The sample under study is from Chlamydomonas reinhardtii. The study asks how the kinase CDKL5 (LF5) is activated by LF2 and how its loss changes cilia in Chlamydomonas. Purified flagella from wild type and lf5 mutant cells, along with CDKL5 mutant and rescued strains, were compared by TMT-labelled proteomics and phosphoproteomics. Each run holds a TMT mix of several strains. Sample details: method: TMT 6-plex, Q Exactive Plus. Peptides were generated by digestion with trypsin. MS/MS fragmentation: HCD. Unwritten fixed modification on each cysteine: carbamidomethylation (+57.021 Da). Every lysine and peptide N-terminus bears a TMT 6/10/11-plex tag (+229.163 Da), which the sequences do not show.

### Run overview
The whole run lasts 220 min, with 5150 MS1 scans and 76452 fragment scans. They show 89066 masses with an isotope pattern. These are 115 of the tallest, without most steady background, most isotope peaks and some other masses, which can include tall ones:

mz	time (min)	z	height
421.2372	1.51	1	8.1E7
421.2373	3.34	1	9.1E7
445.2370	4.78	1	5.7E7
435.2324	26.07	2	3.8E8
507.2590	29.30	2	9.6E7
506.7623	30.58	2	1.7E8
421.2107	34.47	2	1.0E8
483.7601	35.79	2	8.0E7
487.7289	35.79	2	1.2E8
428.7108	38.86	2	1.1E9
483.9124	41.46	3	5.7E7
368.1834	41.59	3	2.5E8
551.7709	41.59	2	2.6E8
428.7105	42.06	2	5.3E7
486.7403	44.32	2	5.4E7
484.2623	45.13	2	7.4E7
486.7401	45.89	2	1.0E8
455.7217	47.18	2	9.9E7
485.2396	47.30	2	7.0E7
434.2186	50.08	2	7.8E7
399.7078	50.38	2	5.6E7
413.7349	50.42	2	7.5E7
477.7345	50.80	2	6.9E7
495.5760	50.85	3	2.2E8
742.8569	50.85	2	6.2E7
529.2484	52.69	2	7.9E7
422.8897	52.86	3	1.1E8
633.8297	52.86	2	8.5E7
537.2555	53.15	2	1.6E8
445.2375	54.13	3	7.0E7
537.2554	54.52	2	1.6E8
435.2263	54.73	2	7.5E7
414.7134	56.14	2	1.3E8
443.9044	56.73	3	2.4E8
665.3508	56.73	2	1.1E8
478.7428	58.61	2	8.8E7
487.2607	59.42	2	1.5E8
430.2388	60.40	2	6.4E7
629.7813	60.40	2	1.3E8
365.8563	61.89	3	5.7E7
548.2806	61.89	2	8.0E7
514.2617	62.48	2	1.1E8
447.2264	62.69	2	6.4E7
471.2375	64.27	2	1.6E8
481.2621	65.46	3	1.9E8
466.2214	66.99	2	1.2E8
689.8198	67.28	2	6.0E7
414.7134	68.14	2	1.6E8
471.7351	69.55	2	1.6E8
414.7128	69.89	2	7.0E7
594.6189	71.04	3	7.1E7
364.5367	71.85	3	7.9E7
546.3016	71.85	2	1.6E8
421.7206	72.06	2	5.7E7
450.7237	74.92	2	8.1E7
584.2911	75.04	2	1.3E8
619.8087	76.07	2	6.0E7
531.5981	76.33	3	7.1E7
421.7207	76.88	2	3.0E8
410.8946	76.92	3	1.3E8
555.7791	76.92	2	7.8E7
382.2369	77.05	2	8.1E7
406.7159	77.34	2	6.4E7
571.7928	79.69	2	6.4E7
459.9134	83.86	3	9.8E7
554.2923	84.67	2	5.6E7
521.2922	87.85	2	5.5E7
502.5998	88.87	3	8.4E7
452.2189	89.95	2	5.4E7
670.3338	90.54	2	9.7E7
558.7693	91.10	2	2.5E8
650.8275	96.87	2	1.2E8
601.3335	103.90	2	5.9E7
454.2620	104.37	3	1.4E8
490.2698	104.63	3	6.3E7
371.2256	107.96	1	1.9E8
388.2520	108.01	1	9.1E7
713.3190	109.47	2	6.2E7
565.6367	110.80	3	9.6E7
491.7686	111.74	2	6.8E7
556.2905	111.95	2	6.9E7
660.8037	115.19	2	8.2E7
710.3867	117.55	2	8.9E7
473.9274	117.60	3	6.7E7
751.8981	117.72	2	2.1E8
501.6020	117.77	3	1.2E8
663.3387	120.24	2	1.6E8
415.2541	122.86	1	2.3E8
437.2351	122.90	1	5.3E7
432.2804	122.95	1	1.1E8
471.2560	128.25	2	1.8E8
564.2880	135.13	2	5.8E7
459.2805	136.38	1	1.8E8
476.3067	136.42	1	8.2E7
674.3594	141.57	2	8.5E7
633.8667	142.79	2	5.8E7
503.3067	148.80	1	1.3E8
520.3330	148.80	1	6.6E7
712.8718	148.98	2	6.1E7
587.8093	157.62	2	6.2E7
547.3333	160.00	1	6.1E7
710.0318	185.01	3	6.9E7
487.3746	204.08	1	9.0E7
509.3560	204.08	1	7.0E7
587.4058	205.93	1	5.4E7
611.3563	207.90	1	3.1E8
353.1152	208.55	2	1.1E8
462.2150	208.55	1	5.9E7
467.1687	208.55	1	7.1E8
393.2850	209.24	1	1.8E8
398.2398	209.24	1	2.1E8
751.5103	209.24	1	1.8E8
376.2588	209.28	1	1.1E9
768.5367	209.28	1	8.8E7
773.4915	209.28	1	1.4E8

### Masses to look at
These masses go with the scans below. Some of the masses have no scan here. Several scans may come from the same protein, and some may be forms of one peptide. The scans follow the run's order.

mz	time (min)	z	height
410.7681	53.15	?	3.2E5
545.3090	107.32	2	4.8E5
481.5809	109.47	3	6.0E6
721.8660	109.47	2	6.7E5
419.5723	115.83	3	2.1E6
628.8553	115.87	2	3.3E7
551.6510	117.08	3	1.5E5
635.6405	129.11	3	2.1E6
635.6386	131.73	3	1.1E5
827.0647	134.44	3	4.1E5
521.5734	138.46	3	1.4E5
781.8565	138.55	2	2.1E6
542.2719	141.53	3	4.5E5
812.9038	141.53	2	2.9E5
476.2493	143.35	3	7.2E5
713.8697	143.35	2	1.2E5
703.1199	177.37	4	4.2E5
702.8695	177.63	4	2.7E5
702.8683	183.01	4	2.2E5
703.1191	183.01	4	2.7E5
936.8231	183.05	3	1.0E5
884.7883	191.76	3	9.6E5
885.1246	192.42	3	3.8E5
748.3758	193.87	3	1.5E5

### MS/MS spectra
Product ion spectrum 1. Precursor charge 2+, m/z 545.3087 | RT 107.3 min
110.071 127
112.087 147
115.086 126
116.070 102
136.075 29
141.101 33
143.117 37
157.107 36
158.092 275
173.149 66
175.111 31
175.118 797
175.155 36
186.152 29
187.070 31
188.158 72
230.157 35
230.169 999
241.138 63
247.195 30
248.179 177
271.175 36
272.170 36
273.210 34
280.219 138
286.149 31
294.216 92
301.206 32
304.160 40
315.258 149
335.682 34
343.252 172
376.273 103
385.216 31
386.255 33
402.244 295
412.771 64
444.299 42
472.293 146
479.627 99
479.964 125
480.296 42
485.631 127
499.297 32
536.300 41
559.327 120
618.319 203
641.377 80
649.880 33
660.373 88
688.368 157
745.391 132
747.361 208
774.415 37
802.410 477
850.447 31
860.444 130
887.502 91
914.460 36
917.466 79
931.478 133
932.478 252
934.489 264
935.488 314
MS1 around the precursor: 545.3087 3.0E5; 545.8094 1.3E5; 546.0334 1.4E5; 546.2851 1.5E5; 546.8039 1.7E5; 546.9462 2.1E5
Possible sequences: {"IESEGGLR": 0.99}
Protein: Pyruvate kinase (CHLRE_05g234700v5, A0A2K3DST4)
Identified fragments: 112.09 R-NH3 immonium, 157.11 y1-H2O, 158.09 y1-NH3, 175.12 y1, 187.07 int(EG), 230.17 whole tag, 271.18 y2-NH3, 315.26 a1, 343.25 b1, 385.22 y4-NH3, 402.24 y4, 444.30 a2, 472.29 b2, 536.30 p-H2O++, 559.33 b3, 618.32 y6, 660.37 a4, 688.37 b4, 745.39 b5, 747.36 y7, 774.42 a6, 802.41 b6

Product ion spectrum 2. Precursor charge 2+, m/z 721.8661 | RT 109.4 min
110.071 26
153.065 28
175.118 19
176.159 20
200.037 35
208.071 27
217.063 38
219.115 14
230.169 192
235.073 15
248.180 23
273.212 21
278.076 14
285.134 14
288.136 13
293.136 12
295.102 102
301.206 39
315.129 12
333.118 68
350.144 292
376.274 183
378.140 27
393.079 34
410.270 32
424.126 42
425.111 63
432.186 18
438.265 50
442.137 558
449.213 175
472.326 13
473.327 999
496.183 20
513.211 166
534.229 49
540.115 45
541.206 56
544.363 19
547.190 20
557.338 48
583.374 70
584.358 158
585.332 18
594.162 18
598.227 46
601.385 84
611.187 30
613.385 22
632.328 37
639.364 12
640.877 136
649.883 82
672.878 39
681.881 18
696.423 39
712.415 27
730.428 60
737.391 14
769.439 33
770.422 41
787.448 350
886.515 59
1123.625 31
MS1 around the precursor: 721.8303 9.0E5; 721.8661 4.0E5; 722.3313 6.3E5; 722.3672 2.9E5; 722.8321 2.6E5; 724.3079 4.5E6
Possible sequences: {"AHFM[Oxidation]S[Phospho]APK": 0.99}
Protein: Uncharacterized protein (CHLRE_06g292700v5, A8JFM9)
Identified fragments: 110.07 H immonium, 230.17 whole tag, 273.21 a1, 301.21 b1, 376.27 y1, 410.27 a2, 438.27 b2, 473.33 y2, 534.23 b7++, 544.36 y3, 557.34 a3, 585.33 b3, 613.39 y4-H3PO4, 672.88 p-H3PO4++

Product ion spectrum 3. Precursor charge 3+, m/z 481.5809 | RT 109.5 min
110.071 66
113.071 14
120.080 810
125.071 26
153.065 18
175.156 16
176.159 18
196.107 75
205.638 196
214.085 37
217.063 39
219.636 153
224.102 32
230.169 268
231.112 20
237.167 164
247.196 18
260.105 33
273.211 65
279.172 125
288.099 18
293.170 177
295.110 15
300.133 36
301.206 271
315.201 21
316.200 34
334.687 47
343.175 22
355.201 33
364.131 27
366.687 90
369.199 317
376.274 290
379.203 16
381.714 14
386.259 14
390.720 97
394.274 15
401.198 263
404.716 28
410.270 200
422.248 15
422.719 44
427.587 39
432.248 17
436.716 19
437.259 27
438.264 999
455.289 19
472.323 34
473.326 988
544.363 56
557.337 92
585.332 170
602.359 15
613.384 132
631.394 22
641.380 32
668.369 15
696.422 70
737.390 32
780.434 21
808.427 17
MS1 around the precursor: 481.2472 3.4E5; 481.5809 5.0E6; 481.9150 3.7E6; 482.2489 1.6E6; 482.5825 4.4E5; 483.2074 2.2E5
The same neutral mass as scan 2, in a different charge state and at about the same time. Recurring here: that scan's b1, b2, b3, y1, y2 and y3.
Possible sequences: {"AHFM[Oxidation]S[Phospho]APK": 0.99}
Protein: Uncharacterized protein (CHLRE_06g292700v5, A8JFM9)
Identified fragments: 110.07 H immonium, 120.08 F immonium, 219.64 b2++, 230.17 whole tag, 237.17 y2++, 273.21 a1, 293.17 b3++, 295.11 int(FM[Oxidation]), 301.21 b1, 366.69 b4++, 376.27 y1, 401.20 b5-H3PO4++, 410.27 a2, 436.72 b6-H3PO4++, 438.26 b2, 473.33 y2, 544.36 y3, 557.34 a3, 585.33 b3, 613.38 y4-H3PO4, 668.37 b4-CH4SO

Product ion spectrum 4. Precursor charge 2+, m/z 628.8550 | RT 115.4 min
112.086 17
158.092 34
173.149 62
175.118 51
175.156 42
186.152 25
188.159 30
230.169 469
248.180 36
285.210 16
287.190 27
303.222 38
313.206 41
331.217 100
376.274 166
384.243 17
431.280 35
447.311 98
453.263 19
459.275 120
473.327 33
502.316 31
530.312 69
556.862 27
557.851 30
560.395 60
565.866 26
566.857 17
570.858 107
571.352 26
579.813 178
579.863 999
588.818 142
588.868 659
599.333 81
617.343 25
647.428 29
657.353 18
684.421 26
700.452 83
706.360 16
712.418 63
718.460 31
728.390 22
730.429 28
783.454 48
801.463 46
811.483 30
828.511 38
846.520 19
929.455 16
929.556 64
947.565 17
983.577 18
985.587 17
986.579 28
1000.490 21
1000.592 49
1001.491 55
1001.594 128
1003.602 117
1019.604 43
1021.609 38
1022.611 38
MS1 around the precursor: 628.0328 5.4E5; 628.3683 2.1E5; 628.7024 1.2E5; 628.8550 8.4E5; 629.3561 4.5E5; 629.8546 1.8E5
Possible sequences: {"TQAS[Phospho]LAK": 0.99}
Protein: Pyruvate kinase (CHLRE_05g234700v5, A0A2K3DST4)
Identified fragments: 230.17 whole tag, 303.22 a1, 331.22 b1, 376.27 y1, 431.28 a2, 447.31 y2, 459.28 b2, 502.32 a3, 530.31 b3, 560.40 y3, 579.86 p-H3PO4++, 599.33 b4-H3PO4, 700.45 y5-H3PO4, 712.42 b5-H3PO4, 783.45 b6-H3PO4, 828.51 y6-H3PO4

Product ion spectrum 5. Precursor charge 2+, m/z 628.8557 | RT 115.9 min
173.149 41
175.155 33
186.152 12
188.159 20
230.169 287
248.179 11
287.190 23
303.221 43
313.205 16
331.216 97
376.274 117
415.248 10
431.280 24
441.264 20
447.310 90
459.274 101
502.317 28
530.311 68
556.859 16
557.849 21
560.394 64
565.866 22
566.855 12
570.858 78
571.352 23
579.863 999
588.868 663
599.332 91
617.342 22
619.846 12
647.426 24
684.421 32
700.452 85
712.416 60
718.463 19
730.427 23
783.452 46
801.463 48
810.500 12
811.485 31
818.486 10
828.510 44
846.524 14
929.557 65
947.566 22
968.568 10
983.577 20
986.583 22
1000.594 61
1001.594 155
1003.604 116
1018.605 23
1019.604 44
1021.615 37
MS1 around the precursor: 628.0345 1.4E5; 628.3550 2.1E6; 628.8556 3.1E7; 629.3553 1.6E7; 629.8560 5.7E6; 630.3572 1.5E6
The same precursor as scan 4. Shared peaks include scan 4's b1, b2, b3, y1, y2 and y3.
Possible sequences: {"TQAS[Phospho]LAK": 0.98}
Protein: Pyruvate kinase (CHLRE_05g234700v5, A0A2K3DST4)
Identified fragments: 230.17 whole tag, 303.22 a1, 331.22 b1, 376.27 y1, 431.28 a2, 441.26 b2-H2O, 447.31 y2, 459.27 b2, 502.32 a3, 530.31 b3, 560.39 y3, 579.86 p-H3PO4++, 599.33 b4-H3PO4, 619.85 p-H2O++, 700.45 y5-H3PO4, 712.42 b5-H3PO4, 783.45 b6-H3PO4, 828.51 y6-H3PO4

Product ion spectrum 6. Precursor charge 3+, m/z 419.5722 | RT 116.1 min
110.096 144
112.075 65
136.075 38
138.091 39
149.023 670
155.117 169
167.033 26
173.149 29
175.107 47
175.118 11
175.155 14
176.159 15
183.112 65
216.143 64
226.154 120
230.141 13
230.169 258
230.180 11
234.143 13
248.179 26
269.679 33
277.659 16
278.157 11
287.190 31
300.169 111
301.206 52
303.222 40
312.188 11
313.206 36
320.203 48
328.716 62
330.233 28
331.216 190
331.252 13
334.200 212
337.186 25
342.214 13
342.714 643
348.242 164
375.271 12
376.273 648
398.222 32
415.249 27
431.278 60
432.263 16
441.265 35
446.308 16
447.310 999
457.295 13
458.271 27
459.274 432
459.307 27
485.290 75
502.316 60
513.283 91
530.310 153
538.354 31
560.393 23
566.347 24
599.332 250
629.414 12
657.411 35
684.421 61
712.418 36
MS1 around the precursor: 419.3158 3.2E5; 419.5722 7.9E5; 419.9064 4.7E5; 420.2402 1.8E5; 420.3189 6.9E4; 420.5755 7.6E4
The same neutral mass as scan 4, in a different charge state. Recurring here: scan 4's b1, b2, b3, y1, y2 and y3.
Possible sequences: {"TQAS[Phospho]LAK": 0.99}
Protein: Pyruvate kinase (CHLRE_05g234700v5, A0A2K3DST4)
Identified fragments: 230.17 whole tag, 303.22 a1, 331.22 b1, 376.27 y1, 431.28 a2, 441.27 b2-H2O, 447.31 y2, 459.27 b2, 502.32 a3, 513.28 b3-NH3, 530.31 b3, 560.39 y3, 599.33 b4-H3PO4, 629.41 y4-H3PO4, 712.42 b5-H3PO4

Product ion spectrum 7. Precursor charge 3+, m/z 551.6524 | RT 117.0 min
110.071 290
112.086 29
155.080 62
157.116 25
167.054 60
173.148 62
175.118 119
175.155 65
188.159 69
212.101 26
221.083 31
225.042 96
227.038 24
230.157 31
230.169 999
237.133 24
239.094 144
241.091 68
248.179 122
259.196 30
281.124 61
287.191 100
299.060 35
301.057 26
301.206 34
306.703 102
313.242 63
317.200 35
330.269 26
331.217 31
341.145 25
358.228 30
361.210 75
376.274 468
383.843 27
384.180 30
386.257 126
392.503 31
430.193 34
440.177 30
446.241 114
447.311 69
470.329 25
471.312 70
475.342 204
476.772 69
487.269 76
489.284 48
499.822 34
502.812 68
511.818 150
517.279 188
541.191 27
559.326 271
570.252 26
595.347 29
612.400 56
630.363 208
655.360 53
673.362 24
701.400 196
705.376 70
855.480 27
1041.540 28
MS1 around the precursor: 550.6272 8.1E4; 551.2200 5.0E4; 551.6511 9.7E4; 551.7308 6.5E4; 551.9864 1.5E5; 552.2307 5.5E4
Possible sequences: {"TLDAAPGGEHVK": 0.99}
Protein: Pyruvate kinase (CHLRE_05g234700v5, A0A2K3DST4)
Identified fragments: 110.07 H immonium, 212.10 int(PGG), 230.17 whole tag, 306.70 y3++, 331.22 b1, 341.15 int(PGGE), 376.27 y1, 475.34 y2, 476.77 y7++, 559.33 b3, 612.40 y3, 630.36 b4, 701.40 b5, 855.48 b7, 1041.54 b9

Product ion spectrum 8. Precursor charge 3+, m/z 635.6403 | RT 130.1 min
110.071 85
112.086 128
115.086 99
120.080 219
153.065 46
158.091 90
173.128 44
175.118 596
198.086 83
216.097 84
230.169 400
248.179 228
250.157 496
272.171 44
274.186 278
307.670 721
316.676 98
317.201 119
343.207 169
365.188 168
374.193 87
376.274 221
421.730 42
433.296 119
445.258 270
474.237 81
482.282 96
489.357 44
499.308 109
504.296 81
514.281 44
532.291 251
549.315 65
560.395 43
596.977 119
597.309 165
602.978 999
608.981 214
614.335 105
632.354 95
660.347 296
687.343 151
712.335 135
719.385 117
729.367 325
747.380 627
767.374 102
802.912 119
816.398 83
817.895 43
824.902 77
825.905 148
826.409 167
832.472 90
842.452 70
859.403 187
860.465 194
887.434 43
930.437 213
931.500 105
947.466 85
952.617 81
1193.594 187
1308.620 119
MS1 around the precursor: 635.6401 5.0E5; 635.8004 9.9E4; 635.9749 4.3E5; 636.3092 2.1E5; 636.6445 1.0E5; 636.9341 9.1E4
Possible sequences: {"SQSQSLAFDDRS[Phospho]VR": 0.99}
Protein: Pyruvate kinase (CHLRE_05g234700v5, A0A2K3DST4)
Identified fragments: 112.09 R-NH3 immonium, 120.08 F immonium, 158.09 y1-NH3, 175.12 y1, 198.09 int(QS-H2O), 216.10 int(QS), 230.17 whole tag, 250.16 y4-H3PO4++, 274.19 y2, 307.67 y5-H3PO4++, 317.20 b1, 343.21 y3-H3PO4, 365.19 y6-H3PO4++, 445.26 b2, 474.24 y8-H3PO4++, 499.31 y4-H3PO4, 504.30 a3, 514.28 b3-H2O, 532.29 b3, 602.98 p-H3PO4+++, 614.34 y5-H3PO4, 632.35 a4, 660.35 b4, 719.39 a5, 729.37 b5-H2O, 747.38 b5, 767.37 b12-H3PO4++, 832.47 a6, 842.45 b6-H2O, 860.47 b6, 931.50 b7, 947.47 y8-H3PO4, 1193.59 b9, 1308.62 b10

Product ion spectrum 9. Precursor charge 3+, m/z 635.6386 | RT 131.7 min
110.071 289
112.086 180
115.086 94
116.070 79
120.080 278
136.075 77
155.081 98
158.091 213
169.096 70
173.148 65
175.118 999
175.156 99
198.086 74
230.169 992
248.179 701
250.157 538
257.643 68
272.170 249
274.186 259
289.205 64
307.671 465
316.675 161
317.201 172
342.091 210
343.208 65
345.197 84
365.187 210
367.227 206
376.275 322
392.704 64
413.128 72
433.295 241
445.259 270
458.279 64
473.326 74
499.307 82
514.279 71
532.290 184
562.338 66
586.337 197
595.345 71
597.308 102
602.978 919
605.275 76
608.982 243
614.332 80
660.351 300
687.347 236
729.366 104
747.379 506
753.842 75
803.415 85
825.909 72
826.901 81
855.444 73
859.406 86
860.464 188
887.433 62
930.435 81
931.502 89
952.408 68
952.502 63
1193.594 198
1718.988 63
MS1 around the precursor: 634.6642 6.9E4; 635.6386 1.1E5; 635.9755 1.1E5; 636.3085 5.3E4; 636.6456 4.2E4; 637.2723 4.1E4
The same precursor as scan 8, but 2 min later. Recurring here: that scan's b3, b4, b5, b6, b7, b9, y1 and y2.
Possible sequences: {"SQSQSLAFDDRS[Phospho]VR": 0.99}
Protein: Pyruvate kinase (CHLRE_05g234700v5, A0A2K3DST4)
Identified fragments: 112.09 R-NH3 immonium, 120.08 F immonium, 158.09 y1-NH3, 175.12 y1, 230.17 whole tag, 250.16 y4-H3PO4++, 274.19 y2, 289.21 a1, 307.67 y5-H3PO4++, 317.20 b1, 343.21 y3-H3PO4, 365.19 y6-H3PO4++, 445.26 b2, 499.31 y4-H3PO4, 514.28 b3-H2O, 532.29 b3, 602.98 p-H3PO4+++, 614.33 y5-H3PO4, 660.35 b4, 729.37 b5-H2O, 747.38 b5, 860.46 b6, 931.50 b7, 1193.59 b9

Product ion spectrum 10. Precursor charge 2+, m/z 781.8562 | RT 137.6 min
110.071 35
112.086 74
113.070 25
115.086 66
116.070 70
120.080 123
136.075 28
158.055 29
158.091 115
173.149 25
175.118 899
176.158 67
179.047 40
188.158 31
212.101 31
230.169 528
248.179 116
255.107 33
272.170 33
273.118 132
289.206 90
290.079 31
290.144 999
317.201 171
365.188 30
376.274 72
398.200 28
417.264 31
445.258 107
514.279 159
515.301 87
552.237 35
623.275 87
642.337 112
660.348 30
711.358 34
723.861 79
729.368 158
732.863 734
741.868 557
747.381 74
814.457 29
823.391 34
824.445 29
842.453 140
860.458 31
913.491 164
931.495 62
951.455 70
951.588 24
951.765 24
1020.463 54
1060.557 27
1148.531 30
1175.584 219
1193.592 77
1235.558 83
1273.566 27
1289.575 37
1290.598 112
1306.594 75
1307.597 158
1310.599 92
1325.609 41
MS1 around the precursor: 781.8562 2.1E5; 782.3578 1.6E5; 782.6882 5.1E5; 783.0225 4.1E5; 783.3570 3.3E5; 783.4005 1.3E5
Relative to scan 9, the neutral mass is about 342.20 Da lighter. Recurring here: scan 9's b1, b2 and y1.
Possible sequences: {"SQS[Phospho]QSLAFDDR": 0.95}
Protein: Pyruvate kinase (CHLRE_05g234700v5, A0A2K3DST4)
Identified fragments: 112.09 R-NH3 immonium, 120.08 F immonium, 158.09 y1-NH3, 175.12 y1, 230.17 whole tag, 273.12 y2-NH3, 289.21 a1, 290.14 y2, 317.20 b1, 417.26 a2, 445.26 b2, 514.28 b3-H3PO4, 552.24 y4, 623.28 y5, 642.34 b4-H3PO4, 729.37 b5-H3PO4, 732.86 p-H3PO4++, 823.39 y7, 842.45 b6-H3PO4, 913.49 b7-H3PO4, 951.46 y8, 1020.46 y9-H3PO4, 1060.56 b8-H3PO4, 1148.53 y10-H3PO4, 1175.58 b9-H3PO4, 1273.57 b9, 1290.60 b10-H3PO4

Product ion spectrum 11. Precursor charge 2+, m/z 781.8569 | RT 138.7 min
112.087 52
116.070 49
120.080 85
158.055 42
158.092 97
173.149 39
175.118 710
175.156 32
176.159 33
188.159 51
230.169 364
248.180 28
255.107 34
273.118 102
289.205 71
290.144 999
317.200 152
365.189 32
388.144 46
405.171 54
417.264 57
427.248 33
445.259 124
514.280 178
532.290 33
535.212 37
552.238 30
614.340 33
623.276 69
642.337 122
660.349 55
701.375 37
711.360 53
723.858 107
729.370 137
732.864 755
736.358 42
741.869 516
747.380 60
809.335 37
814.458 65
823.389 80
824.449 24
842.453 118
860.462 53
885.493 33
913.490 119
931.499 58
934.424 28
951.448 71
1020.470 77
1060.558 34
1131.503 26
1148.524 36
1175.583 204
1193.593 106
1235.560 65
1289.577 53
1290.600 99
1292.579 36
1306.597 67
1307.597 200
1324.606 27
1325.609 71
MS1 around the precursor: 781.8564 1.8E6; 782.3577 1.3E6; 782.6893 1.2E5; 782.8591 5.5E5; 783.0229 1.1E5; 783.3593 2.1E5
The same precursor as scan 10. Shared peaks include scan 10's b1, b2, y1, y2, y4, y5, y7 and y8.
Possible sequences: {"SQS[Phospho]QSLAFDDR": 0.98}
Protein: Pyruvate kinase (CHLRE_05g234700v5, A0A2K3DST4)
Identified fragments: 112.09 R-NH3 immonium, 120.08 F immonium, 158.09 y1-NH3, 175.12 y1, 230.17 whole tag, 273.12 y2-NH3, 289.21 a1, 290.14 y2, 317.20 b1, 388.14 y3-NH3, 405.17 y3, 417.26 a2, 427.25 b2-H2O, 445.26 b2, 514.28 b3-H3PO4, 535.21 y4-NH3, 552.24 y4, 623.28 y5, 642.34 b4-H3PO4, 729.37 b5-H3PO4, 732.86 p-H3PO4++, 736.36 y6, 809.34 b5-H2O, 823.39 y7, 842.45 b6-H3PO4, 913.49 b7-H3PO4, 934.42 y8-NH3, 951.45 y8, 1020.47 y9-H3PO4, 1060.56 b8-H3PO4, 1148.52 y10-H3PO4, 1175.58 b9-H3PO4, 1290.60 b10-H3PO4

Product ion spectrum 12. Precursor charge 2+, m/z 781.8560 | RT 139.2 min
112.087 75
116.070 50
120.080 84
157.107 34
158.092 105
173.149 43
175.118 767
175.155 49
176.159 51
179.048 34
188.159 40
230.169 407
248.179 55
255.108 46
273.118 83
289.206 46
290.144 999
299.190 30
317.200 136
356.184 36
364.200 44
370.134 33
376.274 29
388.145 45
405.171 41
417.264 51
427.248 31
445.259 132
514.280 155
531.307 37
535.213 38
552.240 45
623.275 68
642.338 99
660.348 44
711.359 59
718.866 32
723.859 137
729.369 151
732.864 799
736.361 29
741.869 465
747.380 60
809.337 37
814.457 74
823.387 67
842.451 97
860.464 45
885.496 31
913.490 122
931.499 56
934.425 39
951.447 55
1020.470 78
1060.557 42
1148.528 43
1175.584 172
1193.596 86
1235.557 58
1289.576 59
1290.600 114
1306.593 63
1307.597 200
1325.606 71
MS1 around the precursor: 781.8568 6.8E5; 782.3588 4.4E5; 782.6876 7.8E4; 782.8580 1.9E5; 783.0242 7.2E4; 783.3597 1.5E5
The same precursor as scan 10, but 2 min later. Shared peaks include scan 10's b1, b2, y1, y2, y4, y5, y7 and y8.
Possible sequences: {"SQS[Phospho]QSLAFDDR": 0.99}
Protein: Pyruvate kinase (CHLRE_05g234700v5, A0A2K3DST4)
Identified fragments: 112.09 R-NH3 immonium, 120.08 F immonium, 157.11 y1-H2O, 158.09 y1-NH3, 175.12 y1, 230.17 whole tag, 273.12 y2-NH3, 289.21 a1, 290.14 y2, 317.20 b1, 388.15 y3-NH3, 405.17 y3, 417.26 a2, 427.25 b2-H2O, 445.26 b2, 514.28 b3-H3PO4, 535.21 y4-NH3, 552.24 y4, 623.28 y5, 642.34 b4-H3PO4, 729.37 b5-H3PO4, 732.86 p-H3PO4++, 736.36 y6, 809.34 b5-H2O, 823.39 y7, 842.45 b6-H3PO4, 913.49 b7-H3PO4, 934.43 y8-NH3, 951.45 y8, 1020.47 y9-H3PO4, 1060.56 b8-H3PO4, 1148.53 y10-H3PO4, 1175.58 b9-H3PO4, 1290.60 b10-H3PO4

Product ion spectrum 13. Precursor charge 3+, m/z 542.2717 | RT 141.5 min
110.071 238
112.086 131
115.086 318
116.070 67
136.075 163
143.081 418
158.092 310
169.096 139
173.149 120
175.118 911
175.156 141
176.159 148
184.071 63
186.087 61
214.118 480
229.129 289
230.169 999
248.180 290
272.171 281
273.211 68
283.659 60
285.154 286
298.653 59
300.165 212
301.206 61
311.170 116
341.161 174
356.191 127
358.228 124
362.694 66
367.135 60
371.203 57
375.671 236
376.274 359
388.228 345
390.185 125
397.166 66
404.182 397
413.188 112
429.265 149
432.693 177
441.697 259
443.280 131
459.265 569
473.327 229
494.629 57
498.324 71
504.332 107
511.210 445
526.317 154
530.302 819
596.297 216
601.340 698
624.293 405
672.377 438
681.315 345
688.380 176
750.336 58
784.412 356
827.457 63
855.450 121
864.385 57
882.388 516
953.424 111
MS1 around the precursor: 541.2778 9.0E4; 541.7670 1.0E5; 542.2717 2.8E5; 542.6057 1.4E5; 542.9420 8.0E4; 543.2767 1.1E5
Possible sequences: {"S[Phospho]GGLGSGGAAAAAAAAR": 0.99}
Protein: LisH domain-containing protein (CHLRE_06g301951v5, A0A2K3DR25)
Identified fragments: 112.09 R-NH3 immonium, 115.09 int(AA-CO), 143.08 int(AA), 158.09 y1-NH3, 175.12 y1, 186.09 int(GGA), 214.12 int(AAA), 229.13 y2-NH3, 230.17 whole tag, 285.15 int(GGLG), 300.17 y3-NH3, 371.20 y4-NH3, 388.23 y4, 397.17 b1, 459.27 y5, 511.21 b3, 526.32 b4-H3PO4, 530.30 y6, 596.30 a4, 601.34 y7, 624.29 b4, 672.38 y8, 681.32 b5, 750.34 b6-H2O, 784.41 b8-H3PO4, 855.45 b9-H3PO4, 864.39 b8-H2O, 882.39 b8, 953.42 b9

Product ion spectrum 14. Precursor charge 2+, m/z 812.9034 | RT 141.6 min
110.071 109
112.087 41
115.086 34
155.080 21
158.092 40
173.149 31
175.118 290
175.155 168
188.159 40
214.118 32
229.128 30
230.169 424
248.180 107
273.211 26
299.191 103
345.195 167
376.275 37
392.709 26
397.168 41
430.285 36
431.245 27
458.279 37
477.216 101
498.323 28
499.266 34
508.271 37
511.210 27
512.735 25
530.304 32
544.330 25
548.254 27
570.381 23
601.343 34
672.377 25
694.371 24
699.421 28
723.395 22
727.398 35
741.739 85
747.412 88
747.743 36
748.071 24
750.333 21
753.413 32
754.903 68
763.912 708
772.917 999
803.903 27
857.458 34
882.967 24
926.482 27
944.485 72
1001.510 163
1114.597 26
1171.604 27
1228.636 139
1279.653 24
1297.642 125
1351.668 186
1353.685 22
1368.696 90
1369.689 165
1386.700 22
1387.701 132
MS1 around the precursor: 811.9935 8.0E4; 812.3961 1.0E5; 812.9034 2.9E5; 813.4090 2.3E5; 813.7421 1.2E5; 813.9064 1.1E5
Same neutral mass as scan 13, at another charge and at about the same time. Recurring here: that scan's b1, b3, y1, y6, y7 and y8.
Possible sequences: {"S[Phospho]GGLGSGGAAAAAAAAR": 0.99}
Protein: LisH domain-containing protein (CHLRE_06g301951v5, A0A2K3DR25)
Identified fragments: 112.09 R-NH3 immonium, 158.09 y1-NH3, 175.12 y1, 214.12 int(AAA), 229.13 y2-NH3, 230.17 whole tag, 397.17 b1, 511.21 b3, 530.30 y6, 601.34 y7, 672.38 y8, 727.40 b7-H3PO4, 750.33 b6-H2O, 763.91 p-H3PO4++, 803.90 p-H2O++, 857.46 y11, 926.48 b10-H3PO4, 944.49 y12, 1001.51 y13, 1114.60 y14, 1171.60 y15, 1228.64 y16

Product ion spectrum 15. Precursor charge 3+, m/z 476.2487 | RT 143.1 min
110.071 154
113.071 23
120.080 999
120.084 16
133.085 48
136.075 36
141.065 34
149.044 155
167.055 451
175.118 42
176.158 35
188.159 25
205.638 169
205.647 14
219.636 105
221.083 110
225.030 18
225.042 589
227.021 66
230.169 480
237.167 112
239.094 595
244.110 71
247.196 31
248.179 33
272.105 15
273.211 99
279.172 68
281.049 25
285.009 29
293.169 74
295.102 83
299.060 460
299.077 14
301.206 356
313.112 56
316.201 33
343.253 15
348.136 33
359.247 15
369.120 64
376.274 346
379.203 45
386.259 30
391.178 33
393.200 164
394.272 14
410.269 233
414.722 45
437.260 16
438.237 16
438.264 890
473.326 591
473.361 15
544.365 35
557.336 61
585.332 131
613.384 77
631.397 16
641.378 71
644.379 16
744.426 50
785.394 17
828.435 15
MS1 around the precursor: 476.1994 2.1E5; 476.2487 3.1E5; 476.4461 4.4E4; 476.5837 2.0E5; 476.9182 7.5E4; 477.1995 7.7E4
Relative to scan 2, this peptide measures about 15.99 Da lighter. Shared peaks include scan 2's b1, b2, b3, y1, y2 and y3.
Possible sequences: {"AHFMS[Phospho]APK": 0.99}
Protein: Uncharacterized protein (CHLRE_06g292700v5, A8JFM9)
Identified fragments: 110.07 H immonium, 120.08 F immonium, 219.64 b2++, 230.17 whole tag, 237.17 y2++, 273.21 a1, 293.17 b3++, 301.21 b1, 359.25 y1-NH3, 376.27 y1, 393.20 b5-H3PO4++, 410.27 a2, 438.26 b2, 473.33 y2, 544.37 y3, 557.34 a3, 585.33 b3, 613.38 y4-H3PO4, 744.43 y5-H3PO4, 785.39 b5-H3PO4

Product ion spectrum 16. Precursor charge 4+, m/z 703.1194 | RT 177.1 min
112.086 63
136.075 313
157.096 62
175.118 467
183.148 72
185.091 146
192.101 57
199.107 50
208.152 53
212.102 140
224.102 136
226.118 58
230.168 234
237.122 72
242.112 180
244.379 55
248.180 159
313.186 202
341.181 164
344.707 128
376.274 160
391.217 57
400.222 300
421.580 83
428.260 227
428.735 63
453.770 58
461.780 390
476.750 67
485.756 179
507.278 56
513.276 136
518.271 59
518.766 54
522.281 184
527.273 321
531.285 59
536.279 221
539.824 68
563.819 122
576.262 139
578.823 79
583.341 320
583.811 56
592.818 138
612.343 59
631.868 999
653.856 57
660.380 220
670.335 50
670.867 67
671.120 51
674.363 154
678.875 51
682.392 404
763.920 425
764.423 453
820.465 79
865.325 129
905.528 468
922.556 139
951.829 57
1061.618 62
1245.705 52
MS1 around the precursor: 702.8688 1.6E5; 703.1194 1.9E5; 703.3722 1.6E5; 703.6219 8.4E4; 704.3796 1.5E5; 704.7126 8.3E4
Possible sequences: {"RGWS[Phospho]TGNTLYTPSGVPIQRPGVR at M+1": 0.65, "RGWST[Phospho]GNTLYTPSGVPIQRPGVR at M+1": 0.30}
Protein: Pyruvate kinase (CHLRE_05g234700v5, A0A2K3DST4)
Identified fragments (best match): 112.09 R-NH3 immonium, 136.08 Y immonium, 157.10 int(GV), 175.12 y1, 185.09 int(PS), 199.11 int(TP), 224.10 int(PSG-H2O), 230.17 whole tag, 242.11 int(PSG), 341.18 int(PSGV), 400.22 b5-H3PO4++, 421.58 y12+++, 428.26 y4, 428.74 b6-H3PO4++, 461.78 y8++, 485.76 b7-H3PO4++, 536.28 b8-H3PO4++, 539.82 y10++, 576.26 b8-H2O++, 583.34 y11++, 592.82 b9-H3PO4++, 612.34 b3-NH3, 631.87 y12++, 682.39 y13++, 763.92 y14++, 764.42 y14++ isotope, 820.47 y15++, 905.53 y8-NH3, 922.56 y8, 1061.62 y10-NH3, 1245.71 y12-NH3

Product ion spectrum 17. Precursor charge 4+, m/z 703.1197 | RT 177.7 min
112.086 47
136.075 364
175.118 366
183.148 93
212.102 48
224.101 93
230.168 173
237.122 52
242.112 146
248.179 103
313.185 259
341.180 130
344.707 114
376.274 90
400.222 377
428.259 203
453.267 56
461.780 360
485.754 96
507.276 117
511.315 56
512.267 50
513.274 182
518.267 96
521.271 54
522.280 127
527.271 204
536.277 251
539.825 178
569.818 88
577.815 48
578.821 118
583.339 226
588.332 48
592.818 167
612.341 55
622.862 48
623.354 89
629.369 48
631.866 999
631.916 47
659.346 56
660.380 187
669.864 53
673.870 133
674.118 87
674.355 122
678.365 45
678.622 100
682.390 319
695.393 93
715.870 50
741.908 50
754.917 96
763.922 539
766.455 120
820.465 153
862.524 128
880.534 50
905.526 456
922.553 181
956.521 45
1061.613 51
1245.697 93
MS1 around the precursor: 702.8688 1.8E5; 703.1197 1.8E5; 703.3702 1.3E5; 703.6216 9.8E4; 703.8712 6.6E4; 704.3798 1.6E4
Possible sequences: {"RGWST[Phospho]GNTLYTPSGVPIQRPGVR at M+1": 0.55, "RGWS[Phospho]TGNTLYTPSGVPIQRPGVR at M+1": 0.45}
Protein: Pyruvate kinase (CHLRE_05g234700v5, A0A2K3DST4)
Identified fragments (best match): 112.09 R-NH3 immonium, 136.08 Y immonium, 175.12 y1, 224.10 int(PSG-H2O), 230.17 whole tag, 242.11 int(PSG), 341.18 int(PSGV), 400.22 b5-H3PO4++, 428.26 y4, 453.27 y8-NH3++, 461.78 y8++, 485.75 b7-H3PO4++, 511.32 y9++, 536.28 b8-H3PO4++, 539.83 y10++, 583.34 y11++, 592.82 b9-H3PO4++, 612.34 b3-NH3, 622.86 y12-H2O++, 623.35 y12-NH3++, 629.37 b3, 631.87 y12++, 674.36 b10-H3PO4++, 678.37 p-H3PO4++++, 678.62 p-H3PO4++++ isotope, 682.39 y13++, 695.39 y6-NH3, 754.92 y14-H2O++, 763.92 y14++, 820.47 y15++, 905.53 y8-NH3, 922.55 y8, 956.52 y18++, 1061.61 y10-NH3, 1245.70 y12-NH3

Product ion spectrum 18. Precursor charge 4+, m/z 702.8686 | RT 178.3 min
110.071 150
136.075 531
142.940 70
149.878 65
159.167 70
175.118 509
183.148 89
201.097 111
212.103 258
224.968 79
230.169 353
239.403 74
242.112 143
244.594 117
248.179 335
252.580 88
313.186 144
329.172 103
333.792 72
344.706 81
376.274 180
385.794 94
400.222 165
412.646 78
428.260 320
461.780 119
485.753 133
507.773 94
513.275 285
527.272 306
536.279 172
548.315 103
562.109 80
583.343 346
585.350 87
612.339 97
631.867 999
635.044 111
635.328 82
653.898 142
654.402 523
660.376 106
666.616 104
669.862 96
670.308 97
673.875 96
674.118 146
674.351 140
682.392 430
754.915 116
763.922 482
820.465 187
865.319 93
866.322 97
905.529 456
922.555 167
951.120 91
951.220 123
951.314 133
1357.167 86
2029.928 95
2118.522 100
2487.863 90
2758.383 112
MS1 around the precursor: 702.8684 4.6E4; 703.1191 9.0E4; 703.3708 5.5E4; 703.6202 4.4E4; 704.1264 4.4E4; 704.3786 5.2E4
Possible sequences: {"RGWS[Phospho]TGNTLYTPSGVPIQRPGVR": 0.60, "RGWST[Phospho]GNTLYTPSGVPIQRPGVR": 0.30}
Protein: Pyruvate kinase (CHLRE_05g234700v5, A0A2K3DST4)
Identified fragments (best match): 136.08 Y immonium, 175.12 y1, 230.17 whole tag, 242.11 int(PSG), 400.22 b5-H3PO4++, 428.26 y4, 461.78 y8++, 485.75 b7-H3PO4++, 536.28 b8-H3PO4++, 583.34 y11++, 612.34 b3-NH3, 631.87 y12++, 673.88 y13-NH3++, 674.35 b10-H3PO4++, 682.39 y13++, 754.92 y14-H2O++, 763.92 y14++, 820.47 y15++, 905.53 y8-NH3, 922.56 y8

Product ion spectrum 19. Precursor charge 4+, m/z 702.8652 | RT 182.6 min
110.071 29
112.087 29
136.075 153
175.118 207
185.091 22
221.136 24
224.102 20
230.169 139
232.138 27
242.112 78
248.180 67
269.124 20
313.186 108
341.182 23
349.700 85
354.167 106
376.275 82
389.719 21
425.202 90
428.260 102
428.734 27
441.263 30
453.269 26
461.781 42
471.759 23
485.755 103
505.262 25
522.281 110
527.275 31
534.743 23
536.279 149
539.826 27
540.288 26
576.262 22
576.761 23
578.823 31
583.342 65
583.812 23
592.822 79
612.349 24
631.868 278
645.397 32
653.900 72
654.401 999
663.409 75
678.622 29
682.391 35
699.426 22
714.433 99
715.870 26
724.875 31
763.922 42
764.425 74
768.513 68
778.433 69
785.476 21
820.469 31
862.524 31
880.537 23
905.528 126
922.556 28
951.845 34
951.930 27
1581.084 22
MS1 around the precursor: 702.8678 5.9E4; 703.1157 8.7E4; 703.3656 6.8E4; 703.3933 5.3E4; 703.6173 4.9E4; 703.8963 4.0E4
Possible sequences: {"RGWS[Phospho]TGNTLYTPSGVPIQRPGVR": 0.85}
Protein: Pyruvate kinase (CHLRE_05g234700v5, A0A2K3DST4)
Identified fragments: 112.09 R-NH3 immonium, 136.08 Y immonium, 175.12 y1, 224.10 int(PSG-H2O), 230.17 whole tag, 242.11 int(PSG), 341.18 int(PSGV), 349.70 b4-H3PO4++, 428.26 y4, 428.73 b6-H3PO4++, 453.27 y8-NH3++, 461.78 y8++, 485.76 b7-H3PO4++, 534.74 b7++, 536.28 b8-H3PO4++, 539.83 y10++, 576.26 b8-H2O++, 576.76 b8-H2O++ isotope, 583.34 y11++, 592.82 b9-H3PO4++, 612.35 b3-NH3, 631.87 y12++, 682.39 y13++, 724.88 b11-H3PO4++, 763.92 y14++, 764.43 y14++ isotope, 820.47 y15++, 905.53 y8-NH3, 922.56 y8

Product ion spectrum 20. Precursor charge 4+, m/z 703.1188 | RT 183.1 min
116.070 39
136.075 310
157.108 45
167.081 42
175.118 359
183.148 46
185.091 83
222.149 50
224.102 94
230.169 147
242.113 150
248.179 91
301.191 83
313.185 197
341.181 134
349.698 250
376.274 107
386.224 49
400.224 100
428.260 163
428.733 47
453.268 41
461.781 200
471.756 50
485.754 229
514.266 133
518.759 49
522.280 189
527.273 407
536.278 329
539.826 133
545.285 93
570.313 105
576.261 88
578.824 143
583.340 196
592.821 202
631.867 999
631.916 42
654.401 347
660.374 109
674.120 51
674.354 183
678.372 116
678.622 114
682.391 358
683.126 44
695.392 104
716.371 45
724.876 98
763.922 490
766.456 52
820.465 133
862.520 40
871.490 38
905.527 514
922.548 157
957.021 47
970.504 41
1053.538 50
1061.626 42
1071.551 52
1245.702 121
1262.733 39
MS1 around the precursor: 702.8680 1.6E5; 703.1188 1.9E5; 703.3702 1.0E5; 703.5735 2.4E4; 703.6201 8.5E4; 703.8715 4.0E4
Possible sequences: {"RGWS[Phospho]TGNTLYTPSGVPIQRPGVR at M+1": 0.90, "RGWST[Phospho]GNTLYTPSGVPIQRPGVR at M+1": 0.05}
Protein: Pyruvate kinase (CHLRE_05g234700v5, A0A2K3DST4)
Identified fragments (best match): 136.08 Y immonium, 157.11 y1-H2O, 167.08 int(PS-H2O), 175.12 y1, 185.09 int(PS), 222.15 b2++, 224.10 int(PSG-H2O), 230.17 whole tag, 242.11 int(PSG), 341.18 int(PSGV), 349.70 b4-H3PO4++, 400.22 b5-H3PO4++, 428.26 y4, 428.73 b6-H3PO4++, 453.27 y8-NH3++, 461.78 y8++, 485.75 b7-H3PO4++, 536.28 b8-H3PO4++, 539.83 y10++, 576.26 b8-H2O++, 583.34 y11++, 592.82 b9-H3PO4++, 631.87 y12++, 674.35 b10-H3PO4++, 678.37 p-H3PO4++++, 678.62 p-H3PO4++++ isotope, 682.39 y13++, 695.39 y6-NH3, 724.88 b11-H3PO4++, 763.92 y14++, 820.47 y15++, 905.53 y8-NH3, 922.55 y8, 970.50 b7-H3PO4, 1061.63 y10-NH3, 1071.55 b8-H3PO4, 1245.70 y12-NH3, 1262.73 y12

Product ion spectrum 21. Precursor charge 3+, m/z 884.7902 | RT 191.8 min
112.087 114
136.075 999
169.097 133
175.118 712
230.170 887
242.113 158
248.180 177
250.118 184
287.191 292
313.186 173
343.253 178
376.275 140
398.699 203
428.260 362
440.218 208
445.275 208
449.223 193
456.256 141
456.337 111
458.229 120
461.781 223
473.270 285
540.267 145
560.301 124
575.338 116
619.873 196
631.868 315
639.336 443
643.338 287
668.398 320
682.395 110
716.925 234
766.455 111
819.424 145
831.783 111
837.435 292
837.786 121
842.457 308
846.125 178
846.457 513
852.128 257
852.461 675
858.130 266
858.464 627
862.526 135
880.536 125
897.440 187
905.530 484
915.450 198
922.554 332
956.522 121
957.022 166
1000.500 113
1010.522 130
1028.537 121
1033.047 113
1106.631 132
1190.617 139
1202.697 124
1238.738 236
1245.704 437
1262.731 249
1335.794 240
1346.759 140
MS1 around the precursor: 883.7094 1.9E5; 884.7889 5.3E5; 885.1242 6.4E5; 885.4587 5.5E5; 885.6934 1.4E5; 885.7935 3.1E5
Compared with scan 19, the neutral mass is about 156.08 Da lighter. Recurring here: scan 19's y1, y4, y8, y8++, y12++ and y13++.
Possible sequences: {"GWST[Phospho]GNTLYTPSGVPIQRPGVR": 0.90, "GWSTGNT[Phospho]LYTPSGVPIQRPGVR": 0.05}
Protein: Pyruvate kinase (CHLRE_05g234700v5, A0A2K3DST4)
Identified fragments (best match): 112.09 R-NH3 immonium, 136.08 Y immonium, 175.12 y1, 230.17 whole tag, 242.11 int(PSG), 287.19 b1, 428.26 y4, 445.28 a2, 461.78 y8++, 473.27 b2, 560.30 b3, 631.87 y12++, 643.34 b4-H3PO4, 682.40 y13++, 852.13 p-H3PO4+++, 852.46 p-H3PO4+++ isotope, 905.53 y8-NH3, 915.45 b7-H3PO4, 922.55 y8, 956.52 y18++, 957.02 y18++ isotope, 1028.54 b8-H3PO4, 1245.70 y12-NH3, 1262.73 y12, 1346.76 y13-NH3

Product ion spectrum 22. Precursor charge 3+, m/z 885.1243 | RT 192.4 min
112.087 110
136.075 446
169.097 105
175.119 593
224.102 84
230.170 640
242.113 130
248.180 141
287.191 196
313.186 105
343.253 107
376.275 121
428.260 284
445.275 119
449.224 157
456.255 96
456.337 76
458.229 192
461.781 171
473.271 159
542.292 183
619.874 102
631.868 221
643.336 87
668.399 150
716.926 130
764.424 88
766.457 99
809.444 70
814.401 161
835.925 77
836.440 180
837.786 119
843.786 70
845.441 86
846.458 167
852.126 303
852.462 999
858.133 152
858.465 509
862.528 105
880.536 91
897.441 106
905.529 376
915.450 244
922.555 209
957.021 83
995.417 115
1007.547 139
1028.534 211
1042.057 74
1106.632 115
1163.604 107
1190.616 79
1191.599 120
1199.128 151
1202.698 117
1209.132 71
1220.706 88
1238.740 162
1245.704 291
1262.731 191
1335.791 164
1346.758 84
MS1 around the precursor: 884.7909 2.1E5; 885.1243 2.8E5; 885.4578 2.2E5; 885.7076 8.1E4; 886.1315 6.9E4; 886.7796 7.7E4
Possible sequences: {"GWS[Phospho]TGNTLYTPSGVPIQRPGVR at M+1": 0.85, "GWST[Phospho]GNTLYTPSGVPIQRPGVR at M+1": 0.15}
Protein: Pyruvate kinase (CHLRE_05g234700v5, A0A2K3DST4)
Identified fragments (best match): 112.09 R-NH3 immonium, 136.08 Y immonium, 175.12 y1, 224.10 int(PSG-H2O), 230.17 whole tag, 242.11 int(PSG), 287.19 b1, 428.26 y4, 445.28 a2, 461.78 y8++, 473.27 b2, 542.29 b3-H3PO4, 631.87 y12++, 643.34 b4-H3PO4, 814.40 b6-H3PO4, 852.13 p-H3PO4+++, 852.46 p-H3PO4+++ isotope, 905.53 y8-NH3, 915.45 b7-H3PO4, 922.56 y8, 995.42 b7-H2O, 1028.53 b8-H3PO4, 1191.60 b9-H3PO4, 1245.70 y12-NH3, 1262.73 y12, 1346.76 y13-NH3

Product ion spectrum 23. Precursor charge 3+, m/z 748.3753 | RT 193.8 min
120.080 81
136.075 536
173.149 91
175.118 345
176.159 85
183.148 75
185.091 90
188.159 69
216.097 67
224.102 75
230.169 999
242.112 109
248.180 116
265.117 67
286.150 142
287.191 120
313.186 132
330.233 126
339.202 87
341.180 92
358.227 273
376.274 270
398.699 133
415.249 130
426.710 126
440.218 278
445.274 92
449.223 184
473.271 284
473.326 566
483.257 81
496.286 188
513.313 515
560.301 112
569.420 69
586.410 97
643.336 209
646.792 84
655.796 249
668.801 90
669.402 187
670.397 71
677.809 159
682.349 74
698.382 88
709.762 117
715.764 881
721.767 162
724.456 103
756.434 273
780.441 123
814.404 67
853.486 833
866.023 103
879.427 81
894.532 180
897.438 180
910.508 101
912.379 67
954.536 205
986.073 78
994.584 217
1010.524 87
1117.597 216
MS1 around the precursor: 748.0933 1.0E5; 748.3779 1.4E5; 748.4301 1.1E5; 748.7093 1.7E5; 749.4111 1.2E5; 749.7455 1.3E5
Compared with scan 21, this peptide measures about 409.24 Da lighter. The peaks in common include scan 21's b1, b2, b3 and y1. Moved by the same mass: that scan's y8 to 513.31 (y4 here), y12 to 853.49 (y8 here).
Possible sequences: {"GWST[Phospho]GNTLYTPSGVPIQR": 0.95}
Protein: Pyruvate kinase (CHLRE_05g234700v5, A0A2K3DST4)
Identified fragments: 136.08 Y immonium, 175.12 y1, 224.10 int(PSG-H2O), 230.17 whole tag, 242.11 int(PSG), 286.15 y2-NH3, 287.19 b1, 339.20 int(PIQ), 341.18 int(PSGV), 445.27 a2, 473.27 b2, 496.29 y4-NH3, 513.31 y4, 560.30 b3, 643.34 b4-H3PO4, 669.40 y6, 756.43 y7, 814.40 b6-H3PO4, 853.49 y8, 912.38 b6, 954.54 y9, 1117.60 y10

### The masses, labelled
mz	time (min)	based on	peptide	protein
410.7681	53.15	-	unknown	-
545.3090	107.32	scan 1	IESEGGLR	Pyruvate kinase (A0A2K3DST4)
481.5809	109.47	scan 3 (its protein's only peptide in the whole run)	AHFM[Oxidation]S[Phospho]APK	Uncharacterized protein (A8JFM9) (rests on one peptide)
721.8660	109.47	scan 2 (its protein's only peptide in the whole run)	AHFM[Oxidation]S[Phospho]APK	Uncharacterized protein (A8JFM9) (rests on one peptide)
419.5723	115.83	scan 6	TQAS[Phospho]LAK	Pyruvate kinase (A0A2K3DST4)
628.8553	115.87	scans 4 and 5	TQAS[Phospho]LAK	Pyruvate kinase (A0A2K3DST4)
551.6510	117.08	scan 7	TLDAAPGGEHVK	Pyruvate kinase (A0A2K3DST4)
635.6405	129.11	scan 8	SQSQSLAFDDRS[Phospho]VR	Pyruvate kinase (A0A2K3DST4)
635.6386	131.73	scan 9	SQSQSLAFDDRS[Phospho]VR	Pyruvate kinase (A0A2K3DST4)
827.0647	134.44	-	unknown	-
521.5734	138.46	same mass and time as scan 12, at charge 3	SQS[Phospho]QSLAFDDR	Pyruvate kinase (A0A2K3DST4)
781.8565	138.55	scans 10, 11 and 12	SQS[Phospho]QSLAFDDR	Pyruvate kinase (A0A2K3DST4)
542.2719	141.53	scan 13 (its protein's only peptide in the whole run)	S[Phospho]GGLGSGGAAAAAAAAR	LisH domain-containing protein (A0A2K3DR25) (rests on one peptide)
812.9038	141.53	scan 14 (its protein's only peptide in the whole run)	S[Phospho]GGLGSGGAAAAAAAAR	LisH domain-containing protein (A0A2K3DR25) (rests on one peptide)
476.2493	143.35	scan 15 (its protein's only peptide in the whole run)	AHFMS[Phospho]APK	Uncharacterized protein (A8JFM9) (rests on one peptide)
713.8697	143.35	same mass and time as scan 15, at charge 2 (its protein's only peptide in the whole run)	AHFMS[Phospho]APK	Uncharacterized protein (A8JFM9) (rests on one peptide)
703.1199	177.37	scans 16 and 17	RGWS[Phospho]TGNTLYTPSGVPIQRPGVR at M+1 (site uncertain)	Pyruvate kinase (A0A2K3DST4)
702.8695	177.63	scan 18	RGWS[Phospho]TGNTLYTPSGVPIQRPGVR (site uncertain)	Pyruvate kinase (A0A2K3DST4)
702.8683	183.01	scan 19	RGWS[Phospho]TGNTLYTPSGVPIQRPGVR	Pyruvate kinase (A0A2K3DST4)
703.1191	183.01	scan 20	RGWS[Phospho]TGNTLYTPSGVPIQRPGVR at M+1 (site uncertain)	Pyruvate kinase (A0A2K3DST4)
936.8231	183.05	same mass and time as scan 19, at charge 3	RGWS[Phospho]TGNTLYTPSGVPIQRPGVR	Pyruvate kinase (A0A2K3DST4)
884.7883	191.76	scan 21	GWST[Phospho]GNTLYTPSGVPIQRPGVR (site uncertain)	Pyruvate kinase (A0A2K3DST4)
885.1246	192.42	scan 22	GWS[Phospho]TGNTLYTPSGVPIQRPGVR at M+1 (site uncertain)	Pyruvate kinase (A0A2K3DST4)
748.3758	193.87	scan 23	GWST[Phospho]GNTLYTPSGVPIQR	Pyruvate kinase (A0A2K3DST4)

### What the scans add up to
- Scans 1, 4, 5, 6, 7, 8, 9, 10, 11, 12, 16, 17, 18, 19, 20, 21, 22 and 23: 8 peptides of Pyruvate kinase (CHLRE_05g234700v5, A0A2K3DST4). These scans cover residues 68-81, 85-91, 374-385, 676-698 and 2045-2052 of its 2306 residues.